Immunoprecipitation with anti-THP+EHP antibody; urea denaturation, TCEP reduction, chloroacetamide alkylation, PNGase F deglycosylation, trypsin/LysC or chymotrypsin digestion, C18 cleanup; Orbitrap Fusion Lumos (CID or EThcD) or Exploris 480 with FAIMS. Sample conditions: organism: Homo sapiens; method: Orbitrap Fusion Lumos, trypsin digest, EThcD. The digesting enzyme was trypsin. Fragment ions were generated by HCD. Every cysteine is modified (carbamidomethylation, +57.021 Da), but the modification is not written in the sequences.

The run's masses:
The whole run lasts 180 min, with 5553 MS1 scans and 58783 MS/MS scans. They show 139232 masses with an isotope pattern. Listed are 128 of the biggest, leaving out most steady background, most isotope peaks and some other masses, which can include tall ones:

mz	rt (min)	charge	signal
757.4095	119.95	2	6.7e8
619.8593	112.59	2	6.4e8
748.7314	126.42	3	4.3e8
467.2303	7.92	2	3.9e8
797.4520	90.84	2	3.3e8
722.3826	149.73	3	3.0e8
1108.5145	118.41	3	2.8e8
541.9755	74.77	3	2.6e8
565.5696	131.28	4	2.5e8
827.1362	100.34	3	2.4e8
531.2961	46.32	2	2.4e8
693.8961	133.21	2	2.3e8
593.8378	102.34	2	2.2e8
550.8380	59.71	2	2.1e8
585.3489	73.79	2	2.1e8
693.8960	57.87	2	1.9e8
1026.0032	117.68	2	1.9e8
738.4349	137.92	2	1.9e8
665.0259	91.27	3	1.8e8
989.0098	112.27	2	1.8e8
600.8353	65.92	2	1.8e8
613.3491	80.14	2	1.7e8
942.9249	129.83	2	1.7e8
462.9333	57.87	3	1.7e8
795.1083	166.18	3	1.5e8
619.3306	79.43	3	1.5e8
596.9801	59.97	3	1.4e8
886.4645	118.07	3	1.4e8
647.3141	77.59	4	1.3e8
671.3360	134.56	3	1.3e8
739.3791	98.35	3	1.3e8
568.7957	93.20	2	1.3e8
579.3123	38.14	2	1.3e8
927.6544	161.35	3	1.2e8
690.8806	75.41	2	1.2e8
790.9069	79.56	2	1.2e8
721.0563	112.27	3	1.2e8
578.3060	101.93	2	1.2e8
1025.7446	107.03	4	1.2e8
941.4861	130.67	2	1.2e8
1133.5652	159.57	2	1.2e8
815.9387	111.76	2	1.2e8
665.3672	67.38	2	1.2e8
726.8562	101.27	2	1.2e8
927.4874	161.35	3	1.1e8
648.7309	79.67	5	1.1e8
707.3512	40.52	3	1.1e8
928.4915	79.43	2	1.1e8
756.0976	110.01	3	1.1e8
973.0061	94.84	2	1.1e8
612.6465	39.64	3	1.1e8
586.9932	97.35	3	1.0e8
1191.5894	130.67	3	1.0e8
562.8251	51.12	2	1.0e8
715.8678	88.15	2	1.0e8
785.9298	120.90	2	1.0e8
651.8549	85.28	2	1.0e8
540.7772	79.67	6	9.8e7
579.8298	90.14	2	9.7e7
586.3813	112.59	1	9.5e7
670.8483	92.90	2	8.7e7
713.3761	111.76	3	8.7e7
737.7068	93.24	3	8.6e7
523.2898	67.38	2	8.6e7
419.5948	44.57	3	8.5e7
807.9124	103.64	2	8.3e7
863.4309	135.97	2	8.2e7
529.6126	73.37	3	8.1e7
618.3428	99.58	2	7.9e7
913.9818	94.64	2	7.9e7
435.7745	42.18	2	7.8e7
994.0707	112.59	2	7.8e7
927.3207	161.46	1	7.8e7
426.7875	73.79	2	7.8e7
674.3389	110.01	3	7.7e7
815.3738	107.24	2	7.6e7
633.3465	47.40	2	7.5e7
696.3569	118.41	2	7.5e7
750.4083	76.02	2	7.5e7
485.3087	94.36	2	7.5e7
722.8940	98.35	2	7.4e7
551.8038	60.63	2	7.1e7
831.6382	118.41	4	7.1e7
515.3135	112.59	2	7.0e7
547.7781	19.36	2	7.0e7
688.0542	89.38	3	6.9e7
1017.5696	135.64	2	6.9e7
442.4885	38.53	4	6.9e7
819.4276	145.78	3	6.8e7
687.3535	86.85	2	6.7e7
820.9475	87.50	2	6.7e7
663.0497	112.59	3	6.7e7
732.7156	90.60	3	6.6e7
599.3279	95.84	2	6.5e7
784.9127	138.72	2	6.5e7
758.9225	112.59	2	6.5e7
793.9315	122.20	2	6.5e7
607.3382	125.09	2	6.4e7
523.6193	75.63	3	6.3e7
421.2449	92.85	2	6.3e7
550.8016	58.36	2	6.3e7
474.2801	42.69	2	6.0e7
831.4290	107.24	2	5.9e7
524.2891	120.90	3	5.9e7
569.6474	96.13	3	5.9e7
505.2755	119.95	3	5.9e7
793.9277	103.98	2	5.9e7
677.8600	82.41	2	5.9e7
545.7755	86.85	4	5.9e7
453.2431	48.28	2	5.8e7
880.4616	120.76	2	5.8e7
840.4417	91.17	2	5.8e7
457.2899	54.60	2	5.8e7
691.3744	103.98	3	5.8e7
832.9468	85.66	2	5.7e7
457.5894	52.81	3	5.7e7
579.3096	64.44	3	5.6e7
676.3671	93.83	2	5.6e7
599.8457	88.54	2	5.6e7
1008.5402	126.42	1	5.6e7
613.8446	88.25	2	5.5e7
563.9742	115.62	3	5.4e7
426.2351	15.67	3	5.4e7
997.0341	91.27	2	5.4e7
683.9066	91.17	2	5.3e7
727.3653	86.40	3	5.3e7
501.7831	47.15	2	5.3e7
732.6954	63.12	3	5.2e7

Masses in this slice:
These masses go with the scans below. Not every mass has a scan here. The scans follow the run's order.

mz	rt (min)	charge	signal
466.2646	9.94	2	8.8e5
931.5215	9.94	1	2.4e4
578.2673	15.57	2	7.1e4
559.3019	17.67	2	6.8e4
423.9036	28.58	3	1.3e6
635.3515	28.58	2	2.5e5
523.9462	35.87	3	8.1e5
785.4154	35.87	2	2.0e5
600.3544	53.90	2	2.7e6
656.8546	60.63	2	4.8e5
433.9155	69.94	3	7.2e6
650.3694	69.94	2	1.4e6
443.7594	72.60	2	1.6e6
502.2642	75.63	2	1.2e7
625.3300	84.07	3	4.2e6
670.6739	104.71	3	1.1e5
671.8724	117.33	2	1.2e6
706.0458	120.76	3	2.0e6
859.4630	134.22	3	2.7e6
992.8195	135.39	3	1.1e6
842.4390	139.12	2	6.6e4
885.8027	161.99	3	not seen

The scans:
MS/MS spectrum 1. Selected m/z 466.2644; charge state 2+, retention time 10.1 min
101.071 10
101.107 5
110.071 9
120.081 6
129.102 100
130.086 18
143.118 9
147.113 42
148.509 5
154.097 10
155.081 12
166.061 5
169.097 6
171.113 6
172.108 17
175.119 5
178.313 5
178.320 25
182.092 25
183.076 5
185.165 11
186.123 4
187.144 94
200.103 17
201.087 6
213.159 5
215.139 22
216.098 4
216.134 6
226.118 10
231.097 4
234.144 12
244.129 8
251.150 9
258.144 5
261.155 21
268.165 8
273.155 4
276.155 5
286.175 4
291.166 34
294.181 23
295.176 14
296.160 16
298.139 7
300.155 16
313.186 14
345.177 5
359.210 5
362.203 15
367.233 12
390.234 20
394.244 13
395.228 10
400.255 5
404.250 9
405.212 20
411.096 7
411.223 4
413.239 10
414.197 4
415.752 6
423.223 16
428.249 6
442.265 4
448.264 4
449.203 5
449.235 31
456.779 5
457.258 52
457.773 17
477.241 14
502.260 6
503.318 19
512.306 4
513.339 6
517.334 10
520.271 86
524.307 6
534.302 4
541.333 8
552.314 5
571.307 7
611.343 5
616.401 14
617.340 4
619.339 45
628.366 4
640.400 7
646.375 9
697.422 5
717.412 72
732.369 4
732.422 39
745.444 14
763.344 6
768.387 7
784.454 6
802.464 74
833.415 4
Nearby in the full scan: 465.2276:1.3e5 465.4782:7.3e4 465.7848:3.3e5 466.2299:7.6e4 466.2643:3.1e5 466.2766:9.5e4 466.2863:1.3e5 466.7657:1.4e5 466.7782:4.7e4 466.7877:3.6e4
Best hit: QALVASTNK - secure, 99%
Annotation: 101.071 is a1; 101.107 is imm. K; 129.102 is y1-H2O; 130.086 is y1-NH3; 147.113 is y1; 172.108 is a2; 182.092 is b2-H2O; 183.076 is b2-NH3; 200.103 is b2; 244.129 is y2-NH3; 258.144 is int(VAS); 261.155 is y2; 295.176 is b3-H2O; 296.160 is b3-NH3; 313.186 is b3; 345.177 is y3-NH3; 362.203 is y3; 394.244 is b4-H2O; 395.228 is b4-NH3; 449.235 is y4; 457.258 is parent-H2O++; 502.260 is y5-H2O; 520.271 is y5; 552.314 is b6-H2O; 619.339 is y6; 732.422 is y7; 768.387 is b8-NH3
Another precursor seems to contribute: KGEILVGSK/2 at m/z 465.79, with 186.123 is b2; 234.144 is y2; 291.166 is y3; 390.234 is y4; 428.249 is b4; 503.318 is y5; 541.333 is b5; 616.401 is y6; 640.400 is b6; 697.422 is b7; 745.444 is y7; 784.454 is b8; 802.464 is y8

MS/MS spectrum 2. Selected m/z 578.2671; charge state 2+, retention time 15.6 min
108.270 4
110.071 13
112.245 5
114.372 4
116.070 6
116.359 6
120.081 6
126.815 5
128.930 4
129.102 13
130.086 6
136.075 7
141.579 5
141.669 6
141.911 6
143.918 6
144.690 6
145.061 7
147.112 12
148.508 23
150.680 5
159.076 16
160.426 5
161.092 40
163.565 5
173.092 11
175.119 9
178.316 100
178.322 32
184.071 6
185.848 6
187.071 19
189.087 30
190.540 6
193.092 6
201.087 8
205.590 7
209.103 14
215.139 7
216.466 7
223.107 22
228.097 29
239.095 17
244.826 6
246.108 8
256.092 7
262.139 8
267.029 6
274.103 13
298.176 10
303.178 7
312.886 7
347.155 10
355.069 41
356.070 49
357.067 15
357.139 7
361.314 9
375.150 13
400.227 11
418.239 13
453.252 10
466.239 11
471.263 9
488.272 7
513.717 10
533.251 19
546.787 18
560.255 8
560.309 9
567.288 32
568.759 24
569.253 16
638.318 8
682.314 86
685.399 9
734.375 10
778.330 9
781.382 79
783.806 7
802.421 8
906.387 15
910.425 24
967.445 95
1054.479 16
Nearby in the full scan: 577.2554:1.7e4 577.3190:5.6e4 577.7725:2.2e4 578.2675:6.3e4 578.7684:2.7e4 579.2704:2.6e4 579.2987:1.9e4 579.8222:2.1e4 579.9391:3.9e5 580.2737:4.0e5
Best hit: TSGEVDTYGAR - probable, 90%; else STGEVDTYGAR - outside chance, 5%
Annotation (top candidate): 136.075 is imm. Y; 161.092 is a2; 175.119 is y1; 189.087 is b2; 228.097 is b3-H2O; 246.108 is b3; 256.092 is int(SGE-H2O); 274.103 is int(SGE); 303.178 is y3; 347.155 is a4; 357.139 is b4-H2O; 375.150 is b4; 466.239 is y4; 567.288 is y5; 682.314 is y6; 781.382 is y7; 910.425 is y8; 967.445 is y9; 1054.479 is y10

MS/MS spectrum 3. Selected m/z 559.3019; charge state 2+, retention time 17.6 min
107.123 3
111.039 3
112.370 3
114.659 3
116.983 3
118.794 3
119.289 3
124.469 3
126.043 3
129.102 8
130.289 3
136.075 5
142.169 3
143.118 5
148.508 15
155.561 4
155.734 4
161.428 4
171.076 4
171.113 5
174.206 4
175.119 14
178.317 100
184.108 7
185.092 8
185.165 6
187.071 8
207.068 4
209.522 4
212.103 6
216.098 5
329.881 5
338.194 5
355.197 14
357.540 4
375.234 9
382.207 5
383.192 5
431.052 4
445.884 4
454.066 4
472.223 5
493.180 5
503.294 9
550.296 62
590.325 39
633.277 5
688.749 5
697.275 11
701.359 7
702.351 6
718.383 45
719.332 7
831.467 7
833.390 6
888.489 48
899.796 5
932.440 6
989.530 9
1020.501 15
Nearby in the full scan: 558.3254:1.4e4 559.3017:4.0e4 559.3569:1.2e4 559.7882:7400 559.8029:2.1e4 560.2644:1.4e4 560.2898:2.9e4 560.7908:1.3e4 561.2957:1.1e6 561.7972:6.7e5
Best hit: QTGLQSQSIR - secure, 99%
Annotation: 143.118 is int(GL-CO); 171.113 is int(GL); 175.119 is y1; 212.103 is b2-H2O; 216.098 is int(QS); 375.234 is y3; 382.207 is b4-H2O; 383.192 is b4-NH3; 503.294 is y4; 550.296 is parent-H2O++; 590.325 is y5; 701.359 is y6-NH3; 718.383 is y6; 831.467 is y7; 888.489 is y8; 989.530 is y9

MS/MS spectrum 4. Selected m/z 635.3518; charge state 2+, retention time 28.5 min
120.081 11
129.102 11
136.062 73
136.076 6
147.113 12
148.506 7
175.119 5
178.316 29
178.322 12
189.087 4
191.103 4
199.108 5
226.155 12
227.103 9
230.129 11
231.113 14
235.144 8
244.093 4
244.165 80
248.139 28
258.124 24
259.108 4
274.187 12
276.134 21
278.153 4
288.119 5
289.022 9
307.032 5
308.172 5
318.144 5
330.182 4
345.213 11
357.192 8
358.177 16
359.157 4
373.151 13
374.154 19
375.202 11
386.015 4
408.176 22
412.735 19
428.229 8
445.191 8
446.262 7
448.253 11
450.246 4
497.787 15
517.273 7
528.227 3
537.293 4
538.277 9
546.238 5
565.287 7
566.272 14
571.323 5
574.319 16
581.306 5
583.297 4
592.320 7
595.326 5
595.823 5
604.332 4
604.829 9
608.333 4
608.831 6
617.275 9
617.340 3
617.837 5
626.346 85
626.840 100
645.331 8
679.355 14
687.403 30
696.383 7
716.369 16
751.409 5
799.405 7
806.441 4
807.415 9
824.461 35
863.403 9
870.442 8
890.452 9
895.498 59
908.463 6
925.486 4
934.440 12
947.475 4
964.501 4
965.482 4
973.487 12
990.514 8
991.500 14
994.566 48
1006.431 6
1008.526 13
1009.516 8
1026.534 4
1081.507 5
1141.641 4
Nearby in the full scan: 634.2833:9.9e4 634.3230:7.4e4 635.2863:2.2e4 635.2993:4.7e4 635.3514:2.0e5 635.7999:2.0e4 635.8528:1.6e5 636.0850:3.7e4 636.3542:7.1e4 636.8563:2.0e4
Best hit: QFVAHLQTTPK - secure, 99%
Annotation: 120.081 is imm. F; 129.102 is y1-H2O; 147.113 is y1; 199.108 is int(TP); 226.155 is y2-H2O; 244.165 is y2; 248.139 is a2; 258.124 is b2-H2O; 259.108 is b2-NH3; 276.134 is b2; 308.172 is int(VAH); 345.213 is y3; 357.192 is b3-H2O; 358.177 is b3-NH3; 375.202 is b3; 412.735 is y7++; 428.229 is b4-H2O; 446.262 is y4; 448.253 is y8++; 450.246 is int(AHLQ); 497.787 is y9++; 565.287 is b5-H2O; 566.272 is b5-NH3; 571.323 is y10++; 574.319 is y5; 583.297 is b5; 626.346 is parent-H2O++; 626.840 is parent-NH3++; 679.355 is b6-NH3; 687.403 is y6; 696.383 is b6; 807.415 is b7-NH3; 824.461 is y7; 895.498 is y8; 908.463 is b8-NH3; 925.486 is b8; 994.566 is y9; 1008.526 is b9-H2O; 1009.516 is b9-NH3; 1026.534 is b9; 1141.641 is y10

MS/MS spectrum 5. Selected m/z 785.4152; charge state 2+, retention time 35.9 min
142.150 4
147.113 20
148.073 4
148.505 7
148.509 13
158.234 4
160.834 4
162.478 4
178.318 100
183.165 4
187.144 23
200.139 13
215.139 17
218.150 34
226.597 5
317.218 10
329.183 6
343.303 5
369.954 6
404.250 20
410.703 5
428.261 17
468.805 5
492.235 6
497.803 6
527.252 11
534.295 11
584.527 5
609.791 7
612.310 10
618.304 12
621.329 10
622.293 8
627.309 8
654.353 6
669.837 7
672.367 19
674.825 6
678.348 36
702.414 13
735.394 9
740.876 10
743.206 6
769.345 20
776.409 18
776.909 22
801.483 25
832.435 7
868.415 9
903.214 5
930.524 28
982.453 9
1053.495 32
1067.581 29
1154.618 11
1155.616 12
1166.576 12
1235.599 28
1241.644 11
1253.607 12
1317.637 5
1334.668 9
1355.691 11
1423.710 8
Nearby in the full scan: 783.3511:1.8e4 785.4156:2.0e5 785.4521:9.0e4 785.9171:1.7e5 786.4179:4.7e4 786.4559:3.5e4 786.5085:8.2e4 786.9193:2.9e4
Best hit: TLNSSHEVNALSVAK - secure, 99%
Annotation: 147.113 is y1; 187.144 is a2; 200.139 is y2-H2O; 215.139 is b2; 218.150 is y2; 317.218 is y3; 329.183 is b3; 404.250 is y4; 527.252 is b10++; 534.295 is y10++; 618.304 is b12-H2O++; 621.329 is y12++; 622.293 is b6-H2O; 627.309 is b12++; 669.837 is y13-NH3++; 678.348 is y13++; 702.414 is y7; 769.345 is b7; 776.409 is parent-H2O++; 776.909 is parent-H2O++ iso1; 801.483 is y8; 868.415 is b8; 930.524 is y9; 982.453 is b9; 1053.495 is b10; 1067.581 is y10; 1154.618 is y11; 1155.616 is y11 iso1; 1166.576 is b11; 1235.599 is b12-H2O; 1241.644 is y12; 1253.607 is b12; 1334.668 is b13-H2O; 1355.691 is y13; 1423.710 is b14

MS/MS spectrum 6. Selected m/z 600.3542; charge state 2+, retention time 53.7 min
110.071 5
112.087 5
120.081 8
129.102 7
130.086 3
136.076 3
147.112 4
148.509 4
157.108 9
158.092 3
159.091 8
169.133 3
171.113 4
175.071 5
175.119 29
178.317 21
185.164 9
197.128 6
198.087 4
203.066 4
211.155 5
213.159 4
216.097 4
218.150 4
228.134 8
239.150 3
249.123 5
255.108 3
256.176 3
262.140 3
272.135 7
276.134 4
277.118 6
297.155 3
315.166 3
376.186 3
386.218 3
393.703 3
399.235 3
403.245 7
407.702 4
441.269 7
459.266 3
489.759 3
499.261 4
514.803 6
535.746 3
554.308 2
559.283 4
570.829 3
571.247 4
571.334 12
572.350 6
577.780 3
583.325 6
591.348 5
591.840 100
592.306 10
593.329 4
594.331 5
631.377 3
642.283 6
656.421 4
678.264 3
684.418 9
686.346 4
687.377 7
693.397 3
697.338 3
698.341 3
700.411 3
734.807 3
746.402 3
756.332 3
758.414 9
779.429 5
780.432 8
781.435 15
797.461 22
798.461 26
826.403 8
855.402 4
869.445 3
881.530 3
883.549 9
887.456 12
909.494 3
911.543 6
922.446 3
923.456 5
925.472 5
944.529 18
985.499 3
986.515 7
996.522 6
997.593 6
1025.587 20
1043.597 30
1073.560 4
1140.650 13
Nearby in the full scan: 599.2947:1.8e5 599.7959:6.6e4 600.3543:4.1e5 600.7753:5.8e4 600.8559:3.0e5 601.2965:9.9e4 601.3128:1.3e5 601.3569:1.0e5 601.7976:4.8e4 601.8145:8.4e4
Best hit: RVFPAININR - secure, 99%
Annotation: 112.087 is imm. R-NH3; 120.081 is imm. F; 157.108 is y1-H2O; 158.092 is y1-NH3; 175.119 is y1; 228.134 is int(IN); 239.150 is b2-NH3; 256.176 is b2; 272.135 is y2-NH3; 386.218 is b3-NH3; 399.235 is y7++; 403.245 is b3; 499.261 is y4-NH3; 554.308 is b5-NH3; 571.334 is b5; 591.348 is parent-H2O++; 591.840 is parent-NH3++; 656.421 is a6; 684.418 is b6; 700.411 is y6; 780.432 is y7-NH3; 781.435 is b7-NH3; 797.461 is y7; 798.461 is b7; 883.549 is a8; 911.543 is b8; 944.529 is y8; 997.593 is a9; 1025.587 is b9; 1043.597 is y9

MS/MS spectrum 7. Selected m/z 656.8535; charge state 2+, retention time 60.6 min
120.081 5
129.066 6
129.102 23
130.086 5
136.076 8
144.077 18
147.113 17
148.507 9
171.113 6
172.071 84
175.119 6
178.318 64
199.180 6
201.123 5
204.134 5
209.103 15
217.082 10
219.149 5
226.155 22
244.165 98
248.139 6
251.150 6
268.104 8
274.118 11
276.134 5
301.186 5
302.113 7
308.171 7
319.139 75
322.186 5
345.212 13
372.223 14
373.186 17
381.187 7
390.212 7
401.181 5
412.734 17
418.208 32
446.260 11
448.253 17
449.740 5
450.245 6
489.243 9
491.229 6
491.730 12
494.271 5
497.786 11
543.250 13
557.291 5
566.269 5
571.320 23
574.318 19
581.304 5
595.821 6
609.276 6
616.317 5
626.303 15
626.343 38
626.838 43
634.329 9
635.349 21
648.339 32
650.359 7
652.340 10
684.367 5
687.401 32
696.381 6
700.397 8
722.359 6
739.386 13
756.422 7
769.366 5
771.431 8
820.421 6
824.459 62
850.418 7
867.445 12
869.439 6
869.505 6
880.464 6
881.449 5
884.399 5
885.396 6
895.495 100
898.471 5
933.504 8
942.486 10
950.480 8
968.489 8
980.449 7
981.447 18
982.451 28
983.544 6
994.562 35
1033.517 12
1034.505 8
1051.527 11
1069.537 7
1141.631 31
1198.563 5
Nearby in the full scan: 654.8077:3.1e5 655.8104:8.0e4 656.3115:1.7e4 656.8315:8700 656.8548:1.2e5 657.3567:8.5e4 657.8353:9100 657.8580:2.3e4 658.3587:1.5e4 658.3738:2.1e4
Compared with scan 4, this peptide measures about 43.00 Da heavier. Recurring here: that scan's y7, y7++, y8, y8++, y9, y9++, y10 and y10++. Moved by the same mass: that scan's b2 to 319.139, b3 to 418.208, b5 to 626.303, b6 to 739.386, b8 to 968.489.
Best hit: [+43.0058]-QFVAHLQTTPK - probable, 85%; else another sequence or form - outside chance, 15%
Annotation: 120.081 is imm. F; 129.102 is y1-H2O; 130.086 is y1-NH3; 144.077 is a1; 147.113 is y1; 171.113 is int(VA); 172.071 is b1; 209.103 is int(AH); 226.155 is y2-H2O; 244.165 is y2; 251.150 is int(HL); 302.113 is b2-NH3; 308.171 is int(VAH); 319.139 is b2; 322.186 is int(AHL); 345.212 is y3; 390.212 is a3; 401.181 is b3-NH3; 412.734 is y7++; 418.208 is b3; 446.260 is y4; 448.253 is y8++; 450.245 is int(AHLQ); 489.243 is b4; 497.786 is y9++; 557.291 is y5-NH3; 571.320 is y10++; 574.318 is y5; 609.276 is b5-NH3; 626.303 is b5; 648.339 is parent-NH3++; 687.401 is y6; 722.359 is b6-NH3; 739.386 is b6; 824.459 is y7; 850.418 is b7-NH3; 867.445 is b7; 895.495 is y8; 950.480 is b8-H2O; 968.489 is b8; 994.562 is y9; 1051.527 is b9-H2O; 1069.537 is b9; 1141.631 is y10

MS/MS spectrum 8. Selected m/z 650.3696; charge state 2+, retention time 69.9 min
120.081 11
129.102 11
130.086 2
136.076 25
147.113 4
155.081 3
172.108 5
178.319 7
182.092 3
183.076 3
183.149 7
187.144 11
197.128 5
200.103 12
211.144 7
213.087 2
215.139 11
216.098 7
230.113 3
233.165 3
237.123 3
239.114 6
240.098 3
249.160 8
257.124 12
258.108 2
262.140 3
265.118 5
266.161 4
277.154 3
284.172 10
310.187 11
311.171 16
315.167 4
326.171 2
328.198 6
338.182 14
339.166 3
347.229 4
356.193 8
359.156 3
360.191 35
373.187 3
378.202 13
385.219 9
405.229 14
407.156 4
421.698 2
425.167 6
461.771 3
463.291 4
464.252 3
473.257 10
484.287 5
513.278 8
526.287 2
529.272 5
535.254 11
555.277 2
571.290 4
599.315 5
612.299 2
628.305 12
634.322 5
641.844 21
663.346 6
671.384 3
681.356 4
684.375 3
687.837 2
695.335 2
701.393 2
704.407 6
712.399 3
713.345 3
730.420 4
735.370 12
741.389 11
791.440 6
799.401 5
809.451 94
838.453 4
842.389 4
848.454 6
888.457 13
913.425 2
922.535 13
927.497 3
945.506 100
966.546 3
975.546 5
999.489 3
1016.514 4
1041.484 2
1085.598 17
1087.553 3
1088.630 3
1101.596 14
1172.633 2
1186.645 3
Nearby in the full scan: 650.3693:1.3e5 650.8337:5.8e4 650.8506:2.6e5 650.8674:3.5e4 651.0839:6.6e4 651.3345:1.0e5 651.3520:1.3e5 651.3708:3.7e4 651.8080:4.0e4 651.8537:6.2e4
Best hit: LTYLPLDVTHK - secure, 99%
Annotation: 129.102 is y1-H2O; 130.086 is y1-NH3; 136.076 is imm. Y; 147.113 is y1; 187.144 is a2; 197.128 is b2-H2O; 215.139 is b2; 266.161 is y2-H2O; 284.172 is y2; 326.171 is int(PLD); 338.182 is int(VTH); 360.191 is b3-H2O; 378.202 is b3; 385.219 is y3; 405.229 is y7++; 461.771 is y8++; 484.287 is y4; 526.287 is int(PLDVT); 599.315 is y5; 663.346 is int(PLDVTH); 712.399 is y6; 791.440 is y7-H2O; 809.451 is y7; 922.535 is y8; 1085.598 is y9; 1186.645 is y10
Another precursor seems to contribute: QAGVPLTVCIDK/2 at m/z 650.85, with 200.103 is b2; 257.124 is b3; 262.140 is y2; 356.193 is b4; 535.254 is y4; 634.322 is y5; 735.370 is y6; 848.454 is y7; 945.506 is y8; 1101.596 is y10; 1172.633 is y11

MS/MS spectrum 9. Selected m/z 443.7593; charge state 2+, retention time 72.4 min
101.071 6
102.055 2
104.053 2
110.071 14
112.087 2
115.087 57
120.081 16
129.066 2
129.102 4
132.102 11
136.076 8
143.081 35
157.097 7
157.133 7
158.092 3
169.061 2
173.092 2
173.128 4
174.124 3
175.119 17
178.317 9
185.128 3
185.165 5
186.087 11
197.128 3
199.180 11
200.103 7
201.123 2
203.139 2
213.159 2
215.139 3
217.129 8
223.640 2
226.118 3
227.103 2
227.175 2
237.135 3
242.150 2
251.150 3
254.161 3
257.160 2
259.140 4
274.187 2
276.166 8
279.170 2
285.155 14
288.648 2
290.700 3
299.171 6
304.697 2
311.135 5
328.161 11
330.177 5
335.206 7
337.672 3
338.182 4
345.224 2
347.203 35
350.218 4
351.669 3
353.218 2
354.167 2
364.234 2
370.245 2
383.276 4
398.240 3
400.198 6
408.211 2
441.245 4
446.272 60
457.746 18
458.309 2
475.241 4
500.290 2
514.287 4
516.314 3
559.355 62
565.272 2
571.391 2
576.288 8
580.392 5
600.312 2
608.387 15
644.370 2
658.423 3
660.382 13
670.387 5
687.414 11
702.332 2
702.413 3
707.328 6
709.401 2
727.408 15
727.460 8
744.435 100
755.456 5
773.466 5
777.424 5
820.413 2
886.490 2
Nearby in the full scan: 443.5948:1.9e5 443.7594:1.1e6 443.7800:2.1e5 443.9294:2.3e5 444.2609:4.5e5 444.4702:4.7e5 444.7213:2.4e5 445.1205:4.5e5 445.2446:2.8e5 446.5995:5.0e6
Best hit: QAQLVTAR - favoured, 70%; else another sequence or form - outside chance, 30%
Annotation: 101.071 is a1; 112.087 is imm. R-NH3; 158.092 is y1-NH3; 175.119 is y1; 200.103 is b2; 223.640 is y4++; 311.135 is b3-NH3; 328.161 is b3; 330.177 is y3-NH3; 335.206 is y6-H2O++; 347.203 is y3; 441.245 is b4; 446.272 is y4; 559.355 is y5; 670.387 is y6-NH3; 687.414 is y6
Another precursor seems to contribute: YVHLSPEELMTHYR/4 at m/z 444.47, with 338.182 is y2; 400.198 is b3; 475.241 is y3; 576.288 is y4; 600.312 is b5; 707.328 is y5; 820.413 is y6

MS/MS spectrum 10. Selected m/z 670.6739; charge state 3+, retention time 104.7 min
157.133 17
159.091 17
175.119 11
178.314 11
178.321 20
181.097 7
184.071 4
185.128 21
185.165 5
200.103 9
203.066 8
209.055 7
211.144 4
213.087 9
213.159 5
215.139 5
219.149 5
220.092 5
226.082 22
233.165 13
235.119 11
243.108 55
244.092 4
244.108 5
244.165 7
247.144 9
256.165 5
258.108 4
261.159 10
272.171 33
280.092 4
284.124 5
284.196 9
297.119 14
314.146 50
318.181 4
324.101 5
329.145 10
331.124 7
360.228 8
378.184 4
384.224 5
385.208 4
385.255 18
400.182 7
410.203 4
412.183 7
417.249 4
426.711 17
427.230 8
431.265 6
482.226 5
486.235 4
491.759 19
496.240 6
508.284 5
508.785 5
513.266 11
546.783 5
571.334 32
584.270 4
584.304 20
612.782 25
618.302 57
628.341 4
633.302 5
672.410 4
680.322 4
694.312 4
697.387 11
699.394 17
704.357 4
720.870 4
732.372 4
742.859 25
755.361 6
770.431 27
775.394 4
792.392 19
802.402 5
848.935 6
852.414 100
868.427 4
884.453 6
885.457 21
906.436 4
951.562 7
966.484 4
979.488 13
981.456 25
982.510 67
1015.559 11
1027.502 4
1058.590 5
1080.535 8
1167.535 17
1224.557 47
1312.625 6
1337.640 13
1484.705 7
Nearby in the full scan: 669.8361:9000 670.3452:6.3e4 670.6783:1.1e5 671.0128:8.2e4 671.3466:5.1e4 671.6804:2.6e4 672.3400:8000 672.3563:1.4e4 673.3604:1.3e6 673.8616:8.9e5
Best hit: NQAIVFLGWEPHPMNTR - secure, 99%
Annotation: 157.133 is int(AI-CO); 159.091 is imm. W; 175.119 is y1; 185.128 is int(AI); 185.165 is int(IV-CO); 200.103 is int(QA); 213.159 is int(IV); 219.149 is int(VF-CO); 226.082 is b2-NH3; 233.165 is int(FL-CO); 235.119 is int(PH); 243.108 is b2; 244.108 is int(GW); 247.144 is int(VF); 261.159 is int(FL); 284.196 is int(AIV); 297.119 is b3-NH3; 314.146 is b3; 318.181 is int(FLG); 360.228 is int(IVF); 378.184 is y6++; 410.203 is b4-NH3; 417.249 is int(VFLG); 426.711 is y7++; 427.230 is b4; 431.265 is int(AIVF); 482.226 is y8-H2O++; 486.235 is int(LGWE); 508.284 is b5-H2O; 584.270 is y9++; 612.782 is y10++; 618.302 is y5; 742.859 is y12++; 755.361 is y6; 792.392 is y13++; 848.935 is y14++; 852.414 is y7; 884.453 is y15++; 981.456 is y8; 1167.535 is y9; 1224.557 is y10; 1337.640 is y11; 1484.705 is y12

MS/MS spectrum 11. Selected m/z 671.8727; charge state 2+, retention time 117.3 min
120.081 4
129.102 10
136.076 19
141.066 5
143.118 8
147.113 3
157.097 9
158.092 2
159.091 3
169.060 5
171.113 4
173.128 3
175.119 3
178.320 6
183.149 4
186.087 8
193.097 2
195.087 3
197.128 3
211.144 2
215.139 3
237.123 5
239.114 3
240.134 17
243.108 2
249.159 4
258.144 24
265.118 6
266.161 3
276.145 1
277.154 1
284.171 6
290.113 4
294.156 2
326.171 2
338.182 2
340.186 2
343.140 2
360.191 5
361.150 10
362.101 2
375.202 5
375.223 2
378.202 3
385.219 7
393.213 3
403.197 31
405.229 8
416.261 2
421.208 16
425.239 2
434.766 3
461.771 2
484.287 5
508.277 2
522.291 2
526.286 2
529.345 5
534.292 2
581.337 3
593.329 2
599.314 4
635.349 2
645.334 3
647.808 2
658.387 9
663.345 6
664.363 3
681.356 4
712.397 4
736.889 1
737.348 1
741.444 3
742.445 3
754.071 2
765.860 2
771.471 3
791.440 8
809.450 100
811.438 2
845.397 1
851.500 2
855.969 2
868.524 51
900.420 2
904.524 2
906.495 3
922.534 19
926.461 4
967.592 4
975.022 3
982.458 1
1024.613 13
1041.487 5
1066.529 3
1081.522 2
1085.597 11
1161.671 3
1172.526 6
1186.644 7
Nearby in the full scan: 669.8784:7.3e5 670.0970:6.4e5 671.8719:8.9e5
Relative to scan 8, this peptide measures about 43.01 Da heavier. The peaks in common include that scan's y5, y6, y7, y7++, y8, y8++, y9 and y10. Shifted by that mass: that scan's b2 to 258.144, b3 to 421.208.
Best hit: [+43.0058]-LTYLPLDVTHK - probable, 90%
Annotation: 129.102 is a1; 136.076 is imm. Y; 147.113 is y1; 157.097 is b1; 183.149 is int(LP-CO); 211.144 is int(LP); 237.123 is int(TY-CO); 239.114 is int(TH); 240.134 is b2-H2O; 249.159 is int(YL-CO); 258.144 is b2; 265.118 is int(TY); 266.161 is y2-H2O; 277.154 is int(YL); 284.171 is y2; 326.171 is int(PLD); 338.182 is int(VTH); 360.191 is int(TYL-H2O); 378.202 is int(TYL); 385.219 is y3; 393.213 is a3; 403.197 is b3-H2O; 405.229 is y7++; 421.208 is b3; 425.239 is int(PLDV); 461.771 is y8++; 484.287 is y4; 526.286 is int(PLDVT); 534.292 is b4; 599.314 is y5; 663.345 is int(PLDVTH); 712.397 is y6; 791.440 is y7-H2O; 809.450 is y7; 904.524 is y8-H2O; 922.534 is y8; 1085.597 is y9; 1186.644 is y10

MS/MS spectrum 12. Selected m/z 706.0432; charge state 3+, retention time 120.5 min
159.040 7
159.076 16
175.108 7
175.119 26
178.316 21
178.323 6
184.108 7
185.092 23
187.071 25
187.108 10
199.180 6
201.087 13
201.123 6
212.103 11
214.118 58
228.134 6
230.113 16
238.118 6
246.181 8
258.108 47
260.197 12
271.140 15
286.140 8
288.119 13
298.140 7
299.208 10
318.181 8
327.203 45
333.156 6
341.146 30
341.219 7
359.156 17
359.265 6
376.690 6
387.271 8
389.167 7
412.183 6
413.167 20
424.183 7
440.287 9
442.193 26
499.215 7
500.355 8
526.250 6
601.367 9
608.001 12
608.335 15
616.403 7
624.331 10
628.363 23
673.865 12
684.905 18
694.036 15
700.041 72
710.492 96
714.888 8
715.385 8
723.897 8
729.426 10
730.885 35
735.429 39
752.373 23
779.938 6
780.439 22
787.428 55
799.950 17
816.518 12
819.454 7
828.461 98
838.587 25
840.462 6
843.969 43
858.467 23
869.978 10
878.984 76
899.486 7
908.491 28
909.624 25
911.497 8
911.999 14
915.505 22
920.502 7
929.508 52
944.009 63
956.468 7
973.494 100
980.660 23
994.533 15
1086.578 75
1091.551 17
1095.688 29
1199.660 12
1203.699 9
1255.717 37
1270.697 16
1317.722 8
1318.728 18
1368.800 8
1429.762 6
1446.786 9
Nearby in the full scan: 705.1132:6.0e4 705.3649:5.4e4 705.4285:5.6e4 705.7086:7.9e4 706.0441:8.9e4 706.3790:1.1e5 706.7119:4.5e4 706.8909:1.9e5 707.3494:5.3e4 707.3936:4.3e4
Best hit: QTAELLNVRPLEPAFFDR - secure, 99%
Annotation: 175.119 is y1; 212.103 is b2-H2O; 230.113 is b2; 298.140 is int(EPA); 327.203 is int(LNV); 341.219 is int(LLN); 376.690 is y6++; 412.183 is b4-H2O; 413.167 is b4-NH3; 440.287 is int(LLNV); 526.250 is b5-NH3; 624.331 is y10++; 673.865 is y11++; 700.041 is parent-H2O+++; 730.885 is y12++; 752.373 is y6; 787.428 is y13++; 840.462 is b15++; 843.969 is y14++; 899.486 is y15-H2O++; 908.491 is y15++; 944.009 is y16++; 994.533 is y17++; 1091.551 is y9

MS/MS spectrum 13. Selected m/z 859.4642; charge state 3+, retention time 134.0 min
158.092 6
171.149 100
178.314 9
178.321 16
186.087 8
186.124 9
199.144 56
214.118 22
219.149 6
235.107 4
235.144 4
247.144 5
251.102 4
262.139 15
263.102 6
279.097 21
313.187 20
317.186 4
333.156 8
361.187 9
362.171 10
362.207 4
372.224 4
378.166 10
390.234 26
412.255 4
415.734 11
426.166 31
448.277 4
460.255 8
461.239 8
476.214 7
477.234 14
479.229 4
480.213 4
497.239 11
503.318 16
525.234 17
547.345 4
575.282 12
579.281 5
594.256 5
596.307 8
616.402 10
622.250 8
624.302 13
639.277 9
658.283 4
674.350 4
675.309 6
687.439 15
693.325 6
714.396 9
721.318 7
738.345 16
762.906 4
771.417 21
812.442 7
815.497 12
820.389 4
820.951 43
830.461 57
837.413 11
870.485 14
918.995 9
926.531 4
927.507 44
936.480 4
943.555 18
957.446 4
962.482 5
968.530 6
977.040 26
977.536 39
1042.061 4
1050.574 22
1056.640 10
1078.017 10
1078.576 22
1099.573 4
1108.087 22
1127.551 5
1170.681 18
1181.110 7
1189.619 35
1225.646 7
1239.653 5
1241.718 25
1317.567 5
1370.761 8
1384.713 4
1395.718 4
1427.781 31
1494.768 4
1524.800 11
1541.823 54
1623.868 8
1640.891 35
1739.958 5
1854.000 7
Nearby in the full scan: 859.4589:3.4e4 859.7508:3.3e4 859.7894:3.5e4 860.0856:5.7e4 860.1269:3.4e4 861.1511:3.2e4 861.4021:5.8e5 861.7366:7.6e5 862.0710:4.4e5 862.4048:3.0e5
Best hit: VVYDFVNVVNGEANLQQALIKDK - secure, 99%
Annotation: 158.092 is int(AN-CO); 171.149 is a2; 186.087 is int(AN); 186.124 is int(VN-CO); 199.144 is b2; 214.118 is int(VN); 219.149 is int(FV-CO); 235.107 is int(DF-CO); 247.144 is int(FV); 251.102 is int(YD-CO); 262.139 is y2; 263.102 is int(DF); 279.097 is int(YD); 313.187 is int(VNV); 361.187 is int(FVN); 362.171 is int(DFV); 362.207 is b3; 372.224 is y3-H2O; 378.166 is int(VYD); 390.234 is y3; 412.255 is int(VNVV); 426.166 is int(YDF); 460.255 is int(FVNV); 476.214 is int(DFVN); 477.234 is b4; 503.318 is y4; 525.234 is int(VYDF); 596.307 is a5; 616.402 is y5; 624.302 is b5; 687.439 is y6; 714.396 is y13++; 762.906 is y14-NH3++; 771.417 is y14++; 812.442 is y15-NH3++; 815.497 is y7; 820.389 is b7-NH3; 820.951 is y15++; 837.413 is b7; 870.485 is y16++; 918.995 is y17-NH3++; 926.531 is y8-NH3; 927.507 is y17++; 936.480 is b8; 943.555 is y8; 968.530 is y18-NH3++; 977.040 is y18++; 977.536 is y18++ iso1; 1042.061 is y19-NH3++; 1050.574 is y19++; 1056.640 is y9; 1099.573 is y20-NH3++; 1108.087 is y20++; 1170.681 is y10; 1181.110 is y21-NH3++; 1189.619 is y21++; 1241.718 is y11; 1370.761 is y12; 1427.781 is y13; 1524.800 is y14-NH3; 1541.823 is y14; 1623.868 is y15-NH3; 1640.891 is y15; 1739.958 is y16; 1854.000 is y17

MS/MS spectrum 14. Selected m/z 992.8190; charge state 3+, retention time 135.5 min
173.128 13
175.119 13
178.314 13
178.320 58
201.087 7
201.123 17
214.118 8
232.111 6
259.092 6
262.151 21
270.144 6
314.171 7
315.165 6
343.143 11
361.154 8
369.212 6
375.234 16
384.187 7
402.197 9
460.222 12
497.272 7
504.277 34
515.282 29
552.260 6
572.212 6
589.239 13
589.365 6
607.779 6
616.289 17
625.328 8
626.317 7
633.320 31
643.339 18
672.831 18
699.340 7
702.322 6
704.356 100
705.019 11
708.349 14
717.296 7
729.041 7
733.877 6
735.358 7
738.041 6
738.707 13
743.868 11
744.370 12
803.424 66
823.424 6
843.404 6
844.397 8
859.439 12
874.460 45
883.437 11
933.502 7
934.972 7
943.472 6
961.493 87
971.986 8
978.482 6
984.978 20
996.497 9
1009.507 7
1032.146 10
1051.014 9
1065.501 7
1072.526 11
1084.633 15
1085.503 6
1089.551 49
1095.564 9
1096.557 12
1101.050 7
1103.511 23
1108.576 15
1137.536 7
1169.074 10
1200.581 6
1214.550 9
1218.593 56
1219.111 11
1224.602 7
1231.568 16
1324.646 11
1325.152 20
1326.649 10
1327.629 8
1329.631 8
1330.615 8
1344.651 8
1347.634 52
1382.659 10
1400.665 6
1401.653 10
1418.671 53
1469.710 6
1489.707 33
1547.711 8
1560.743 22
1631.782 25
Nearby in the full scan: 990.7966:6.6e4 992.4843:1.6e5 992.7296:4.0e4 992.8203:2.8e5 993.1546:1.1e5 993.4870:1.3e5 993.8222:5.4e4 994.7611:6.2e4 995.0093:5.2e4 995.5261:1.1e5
Best hit: TVSNIQSMNQQIAAAAEEQSAVAEEISR picked at isotope +1 - favoured, 70%; else TVSNIQSMNQQIAAAAEQ[+0.9840]QSAVAEEISR picked at isotope +1 - outside chance, 20%
Annotation (top candidate): 173.128 is a2; 175.119 is y1; 201.087 is int(AE); 201.123 is b2; 214.118 is int(AAA); 259.092 is int(EE); 262.151 is y2; 270.144 is b3-H2O; 315.165 is int(SNI); 375.234 is y3; 384.187 is b4-H2O; 402.197 is b4; 460.222 is int(IQSM); 497.272 is b5-H2O; 504.277 is y4; 515.282 is b5; 616.289 is y5-NH3; 625.328 is b6-H2O; 626.317 is b6-NH3; 633.320 is y5; 643.339 is b6; 704.356 is y6; 803.424 is y7; 843.404 is b8-H2O; 874.460 is y8; 961.493 is y9; 1072.526 is y10-NH3; 1085.503 is b10-H2O; 1089.551 is y10; 1103.511 is b10; 1200.581 is y11-H2O; 1214.550 is b11-NH3; 1218.593 is y11; 1231.568 is b11; 1326.649 is b12-H2O; 1327.629 is b12-NH3; 1329.631 is y12-H2O; 1330.615 is y12-NH3; 1344.651 is b12; 1347.634 is y12; 1400.665 is y13-H2O; 1401.653 is y13-NH3; 1418.671 is y13; 1469.710 is b14-NH3; 1489.707 is y14; 1560.743 is y15; 1631.782 is y16

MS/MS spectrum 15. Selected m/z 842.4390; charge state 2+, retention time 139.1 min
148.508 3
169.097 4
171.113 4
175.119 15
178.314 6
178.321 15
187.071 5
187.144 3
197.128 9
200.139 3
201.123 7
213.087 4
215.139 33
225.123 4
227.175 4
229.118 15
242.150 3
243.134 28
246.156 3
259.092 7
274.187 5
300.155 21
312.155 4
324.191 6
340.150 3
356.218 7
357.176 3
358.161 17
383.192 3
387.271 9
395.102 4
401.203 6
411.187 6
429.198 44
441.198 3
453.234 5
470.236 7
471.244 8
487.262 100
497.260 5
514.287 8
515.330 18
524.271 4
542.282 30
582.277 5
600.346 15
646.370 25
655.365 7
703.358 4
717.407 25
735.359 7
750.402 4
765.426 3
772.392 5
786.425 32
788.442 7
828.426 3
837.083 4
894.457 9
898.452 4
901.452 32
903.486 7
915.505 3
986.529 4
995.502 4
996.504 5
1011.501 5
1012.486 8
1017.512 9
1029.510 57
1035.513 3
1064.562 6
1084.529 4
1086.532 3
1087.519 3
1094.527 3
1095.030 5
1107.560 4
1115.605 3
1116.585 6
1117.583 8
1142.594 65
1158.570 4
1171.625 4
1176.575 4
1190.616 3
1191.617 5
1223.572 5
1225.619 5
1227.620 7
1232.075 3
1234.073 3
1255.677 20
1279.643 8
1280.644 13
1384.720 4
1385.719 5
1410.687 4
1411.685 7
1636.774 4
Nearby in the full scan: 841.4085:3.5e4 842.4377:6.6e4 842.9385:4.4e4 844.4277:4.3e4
Best hit: ADLEIIQDWIPAGSR - secure, 99%
Annotation: 169.097 is int(PA); 175.119 is y1; 187.071 is b2; 201.123 is int(DL-CO); 215.139 is int(LE-CO); 225.123 is int(LE-H2O); 227.175 is int(II); 229.118 is int(DL); 242.150 is int(IQ); 243.134 is int(LE); 300.155 is b3; 340.150 is int(DLE-H2O); 356.218 is int(LEI); 357.176 is int(IQD); 358.161 is int(DLE); 401.203 is a4; 411.187 is b4-H2O; 429.198 is b4; 470.236 is y5-NH3; 471.244 is int(DLEI); 487.262 is y5; 514.287 is a5; 524.271 is b5-H2O; 542.282 is b5; 600.346 is y6; 655.365 is b6; 786.425 is y7; 898.452 is b8; 901.452 is y8; 1011.501 is y9-H2O; 1012.486 is y9-NH3; 1029.510 is y9; 1084.529 is b9; 1142.594 is y10; 1255.677 is y11; 1384.720 is y12; 1385.719 is y12 iso1

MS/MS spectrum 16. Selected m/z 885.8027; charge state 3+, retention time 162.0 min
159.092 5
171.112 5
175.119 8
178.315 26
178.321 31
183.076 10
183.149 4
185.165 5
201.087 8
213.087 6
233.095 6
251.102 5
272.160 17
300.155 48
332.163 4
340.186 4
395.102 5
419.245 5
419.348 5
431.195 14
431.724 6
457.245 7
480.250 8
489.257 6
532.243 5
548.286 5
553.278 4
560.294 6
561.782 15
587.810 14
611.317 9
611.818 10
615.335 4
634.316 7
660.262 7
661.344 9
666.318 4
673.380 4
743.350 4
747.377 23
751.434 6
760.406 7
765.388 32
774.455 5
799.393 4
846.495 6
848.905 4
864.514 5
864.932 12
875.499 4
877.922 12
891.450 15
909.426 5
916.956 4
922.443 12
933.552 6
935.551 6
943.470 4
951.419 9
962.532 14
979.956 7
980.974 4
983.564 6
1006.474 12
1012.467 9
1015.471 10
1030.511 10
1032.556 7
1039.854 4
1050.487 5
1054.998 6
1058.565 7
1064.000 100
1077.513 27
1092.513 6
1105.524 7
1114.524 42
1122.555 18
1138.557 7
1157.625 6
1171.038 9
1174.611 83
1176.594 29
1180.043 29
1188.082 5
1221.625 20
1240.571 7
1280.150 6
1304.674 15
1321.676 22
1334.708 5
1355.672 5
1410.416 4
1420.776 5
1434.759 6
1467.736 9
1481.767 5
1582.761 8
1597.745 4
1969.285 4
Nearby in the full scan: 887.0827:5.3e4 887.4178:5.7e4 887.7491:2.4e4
Best hit: LAQEHSVPPYVIFPDSTLLEMLR - secure, 99%
Annotation: 175.119 is y1; 419.245 is y3; 431.724 is b8++; 457.245 is int(VPPY); 480.250 is b9++; 548.286 is y4; 561.782 is b10++; 587.810 is y10++; 611.317 is b11++; 611.818 is b11++ iso1; 661.344 is y11++; 666.318 is b6; 747.377 is b7-H2O; 765.388 is b7; 774.455 is y6; 875.499 is y7; 962.532 is y8; 1105.524 is b10-NH3; 1122.555 is b10; 1174.611 is y10; 1221.625 is b11; 1321.676 is y11; 1334.708 is b12; 1434.759 is y12; 1481.767 is b13

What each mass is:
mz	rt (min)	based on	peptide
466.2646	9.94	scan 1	QALVASTNK
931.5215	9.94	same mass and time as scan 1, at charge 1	QALVASTNK
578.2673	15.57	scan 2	TSGEVDTYGAR
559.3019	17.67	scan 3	QTGLQSQSIR
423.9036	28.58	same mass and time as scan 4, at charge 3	QFVAHLQTTPK
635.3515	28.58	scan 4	QFVAHLQTTPK
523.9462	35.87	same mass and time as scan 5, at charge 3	TLNSSHEVNALSVAK
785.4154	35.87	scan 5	TLNSSHEVNALSVAK
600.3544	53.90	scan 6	RVFPAININR
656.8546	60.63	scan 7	[+43.0058]-QFVAHLQTTPK
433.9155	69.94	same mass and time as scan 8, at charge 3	LTYLPLDVTHK
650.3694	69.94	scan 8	LTYLPLDVTHK
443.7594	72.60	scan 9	QAQLVTAR (uncertain)
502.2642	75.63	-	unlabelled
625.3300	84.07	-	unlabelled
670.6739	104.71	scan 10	NQAIVFLGWEPHPMNTR
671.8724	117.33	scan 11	[+43.0058]-LTYLPLDVTHK
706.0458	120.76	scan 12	QTAELLNVRPLEPAFFDR
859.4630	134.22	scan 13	VVYDFVNVVNGEANLQQALIKDK
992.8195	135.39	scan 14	TVSNIQSMNQQIAAAAEEQSAVAEEISR picked at isotope +1 (uncertain)
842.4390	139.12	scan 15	ADLEIIQDWIPAGSR
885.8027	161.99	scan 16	LAQEHSVPPYVIFPDSTLLEMLR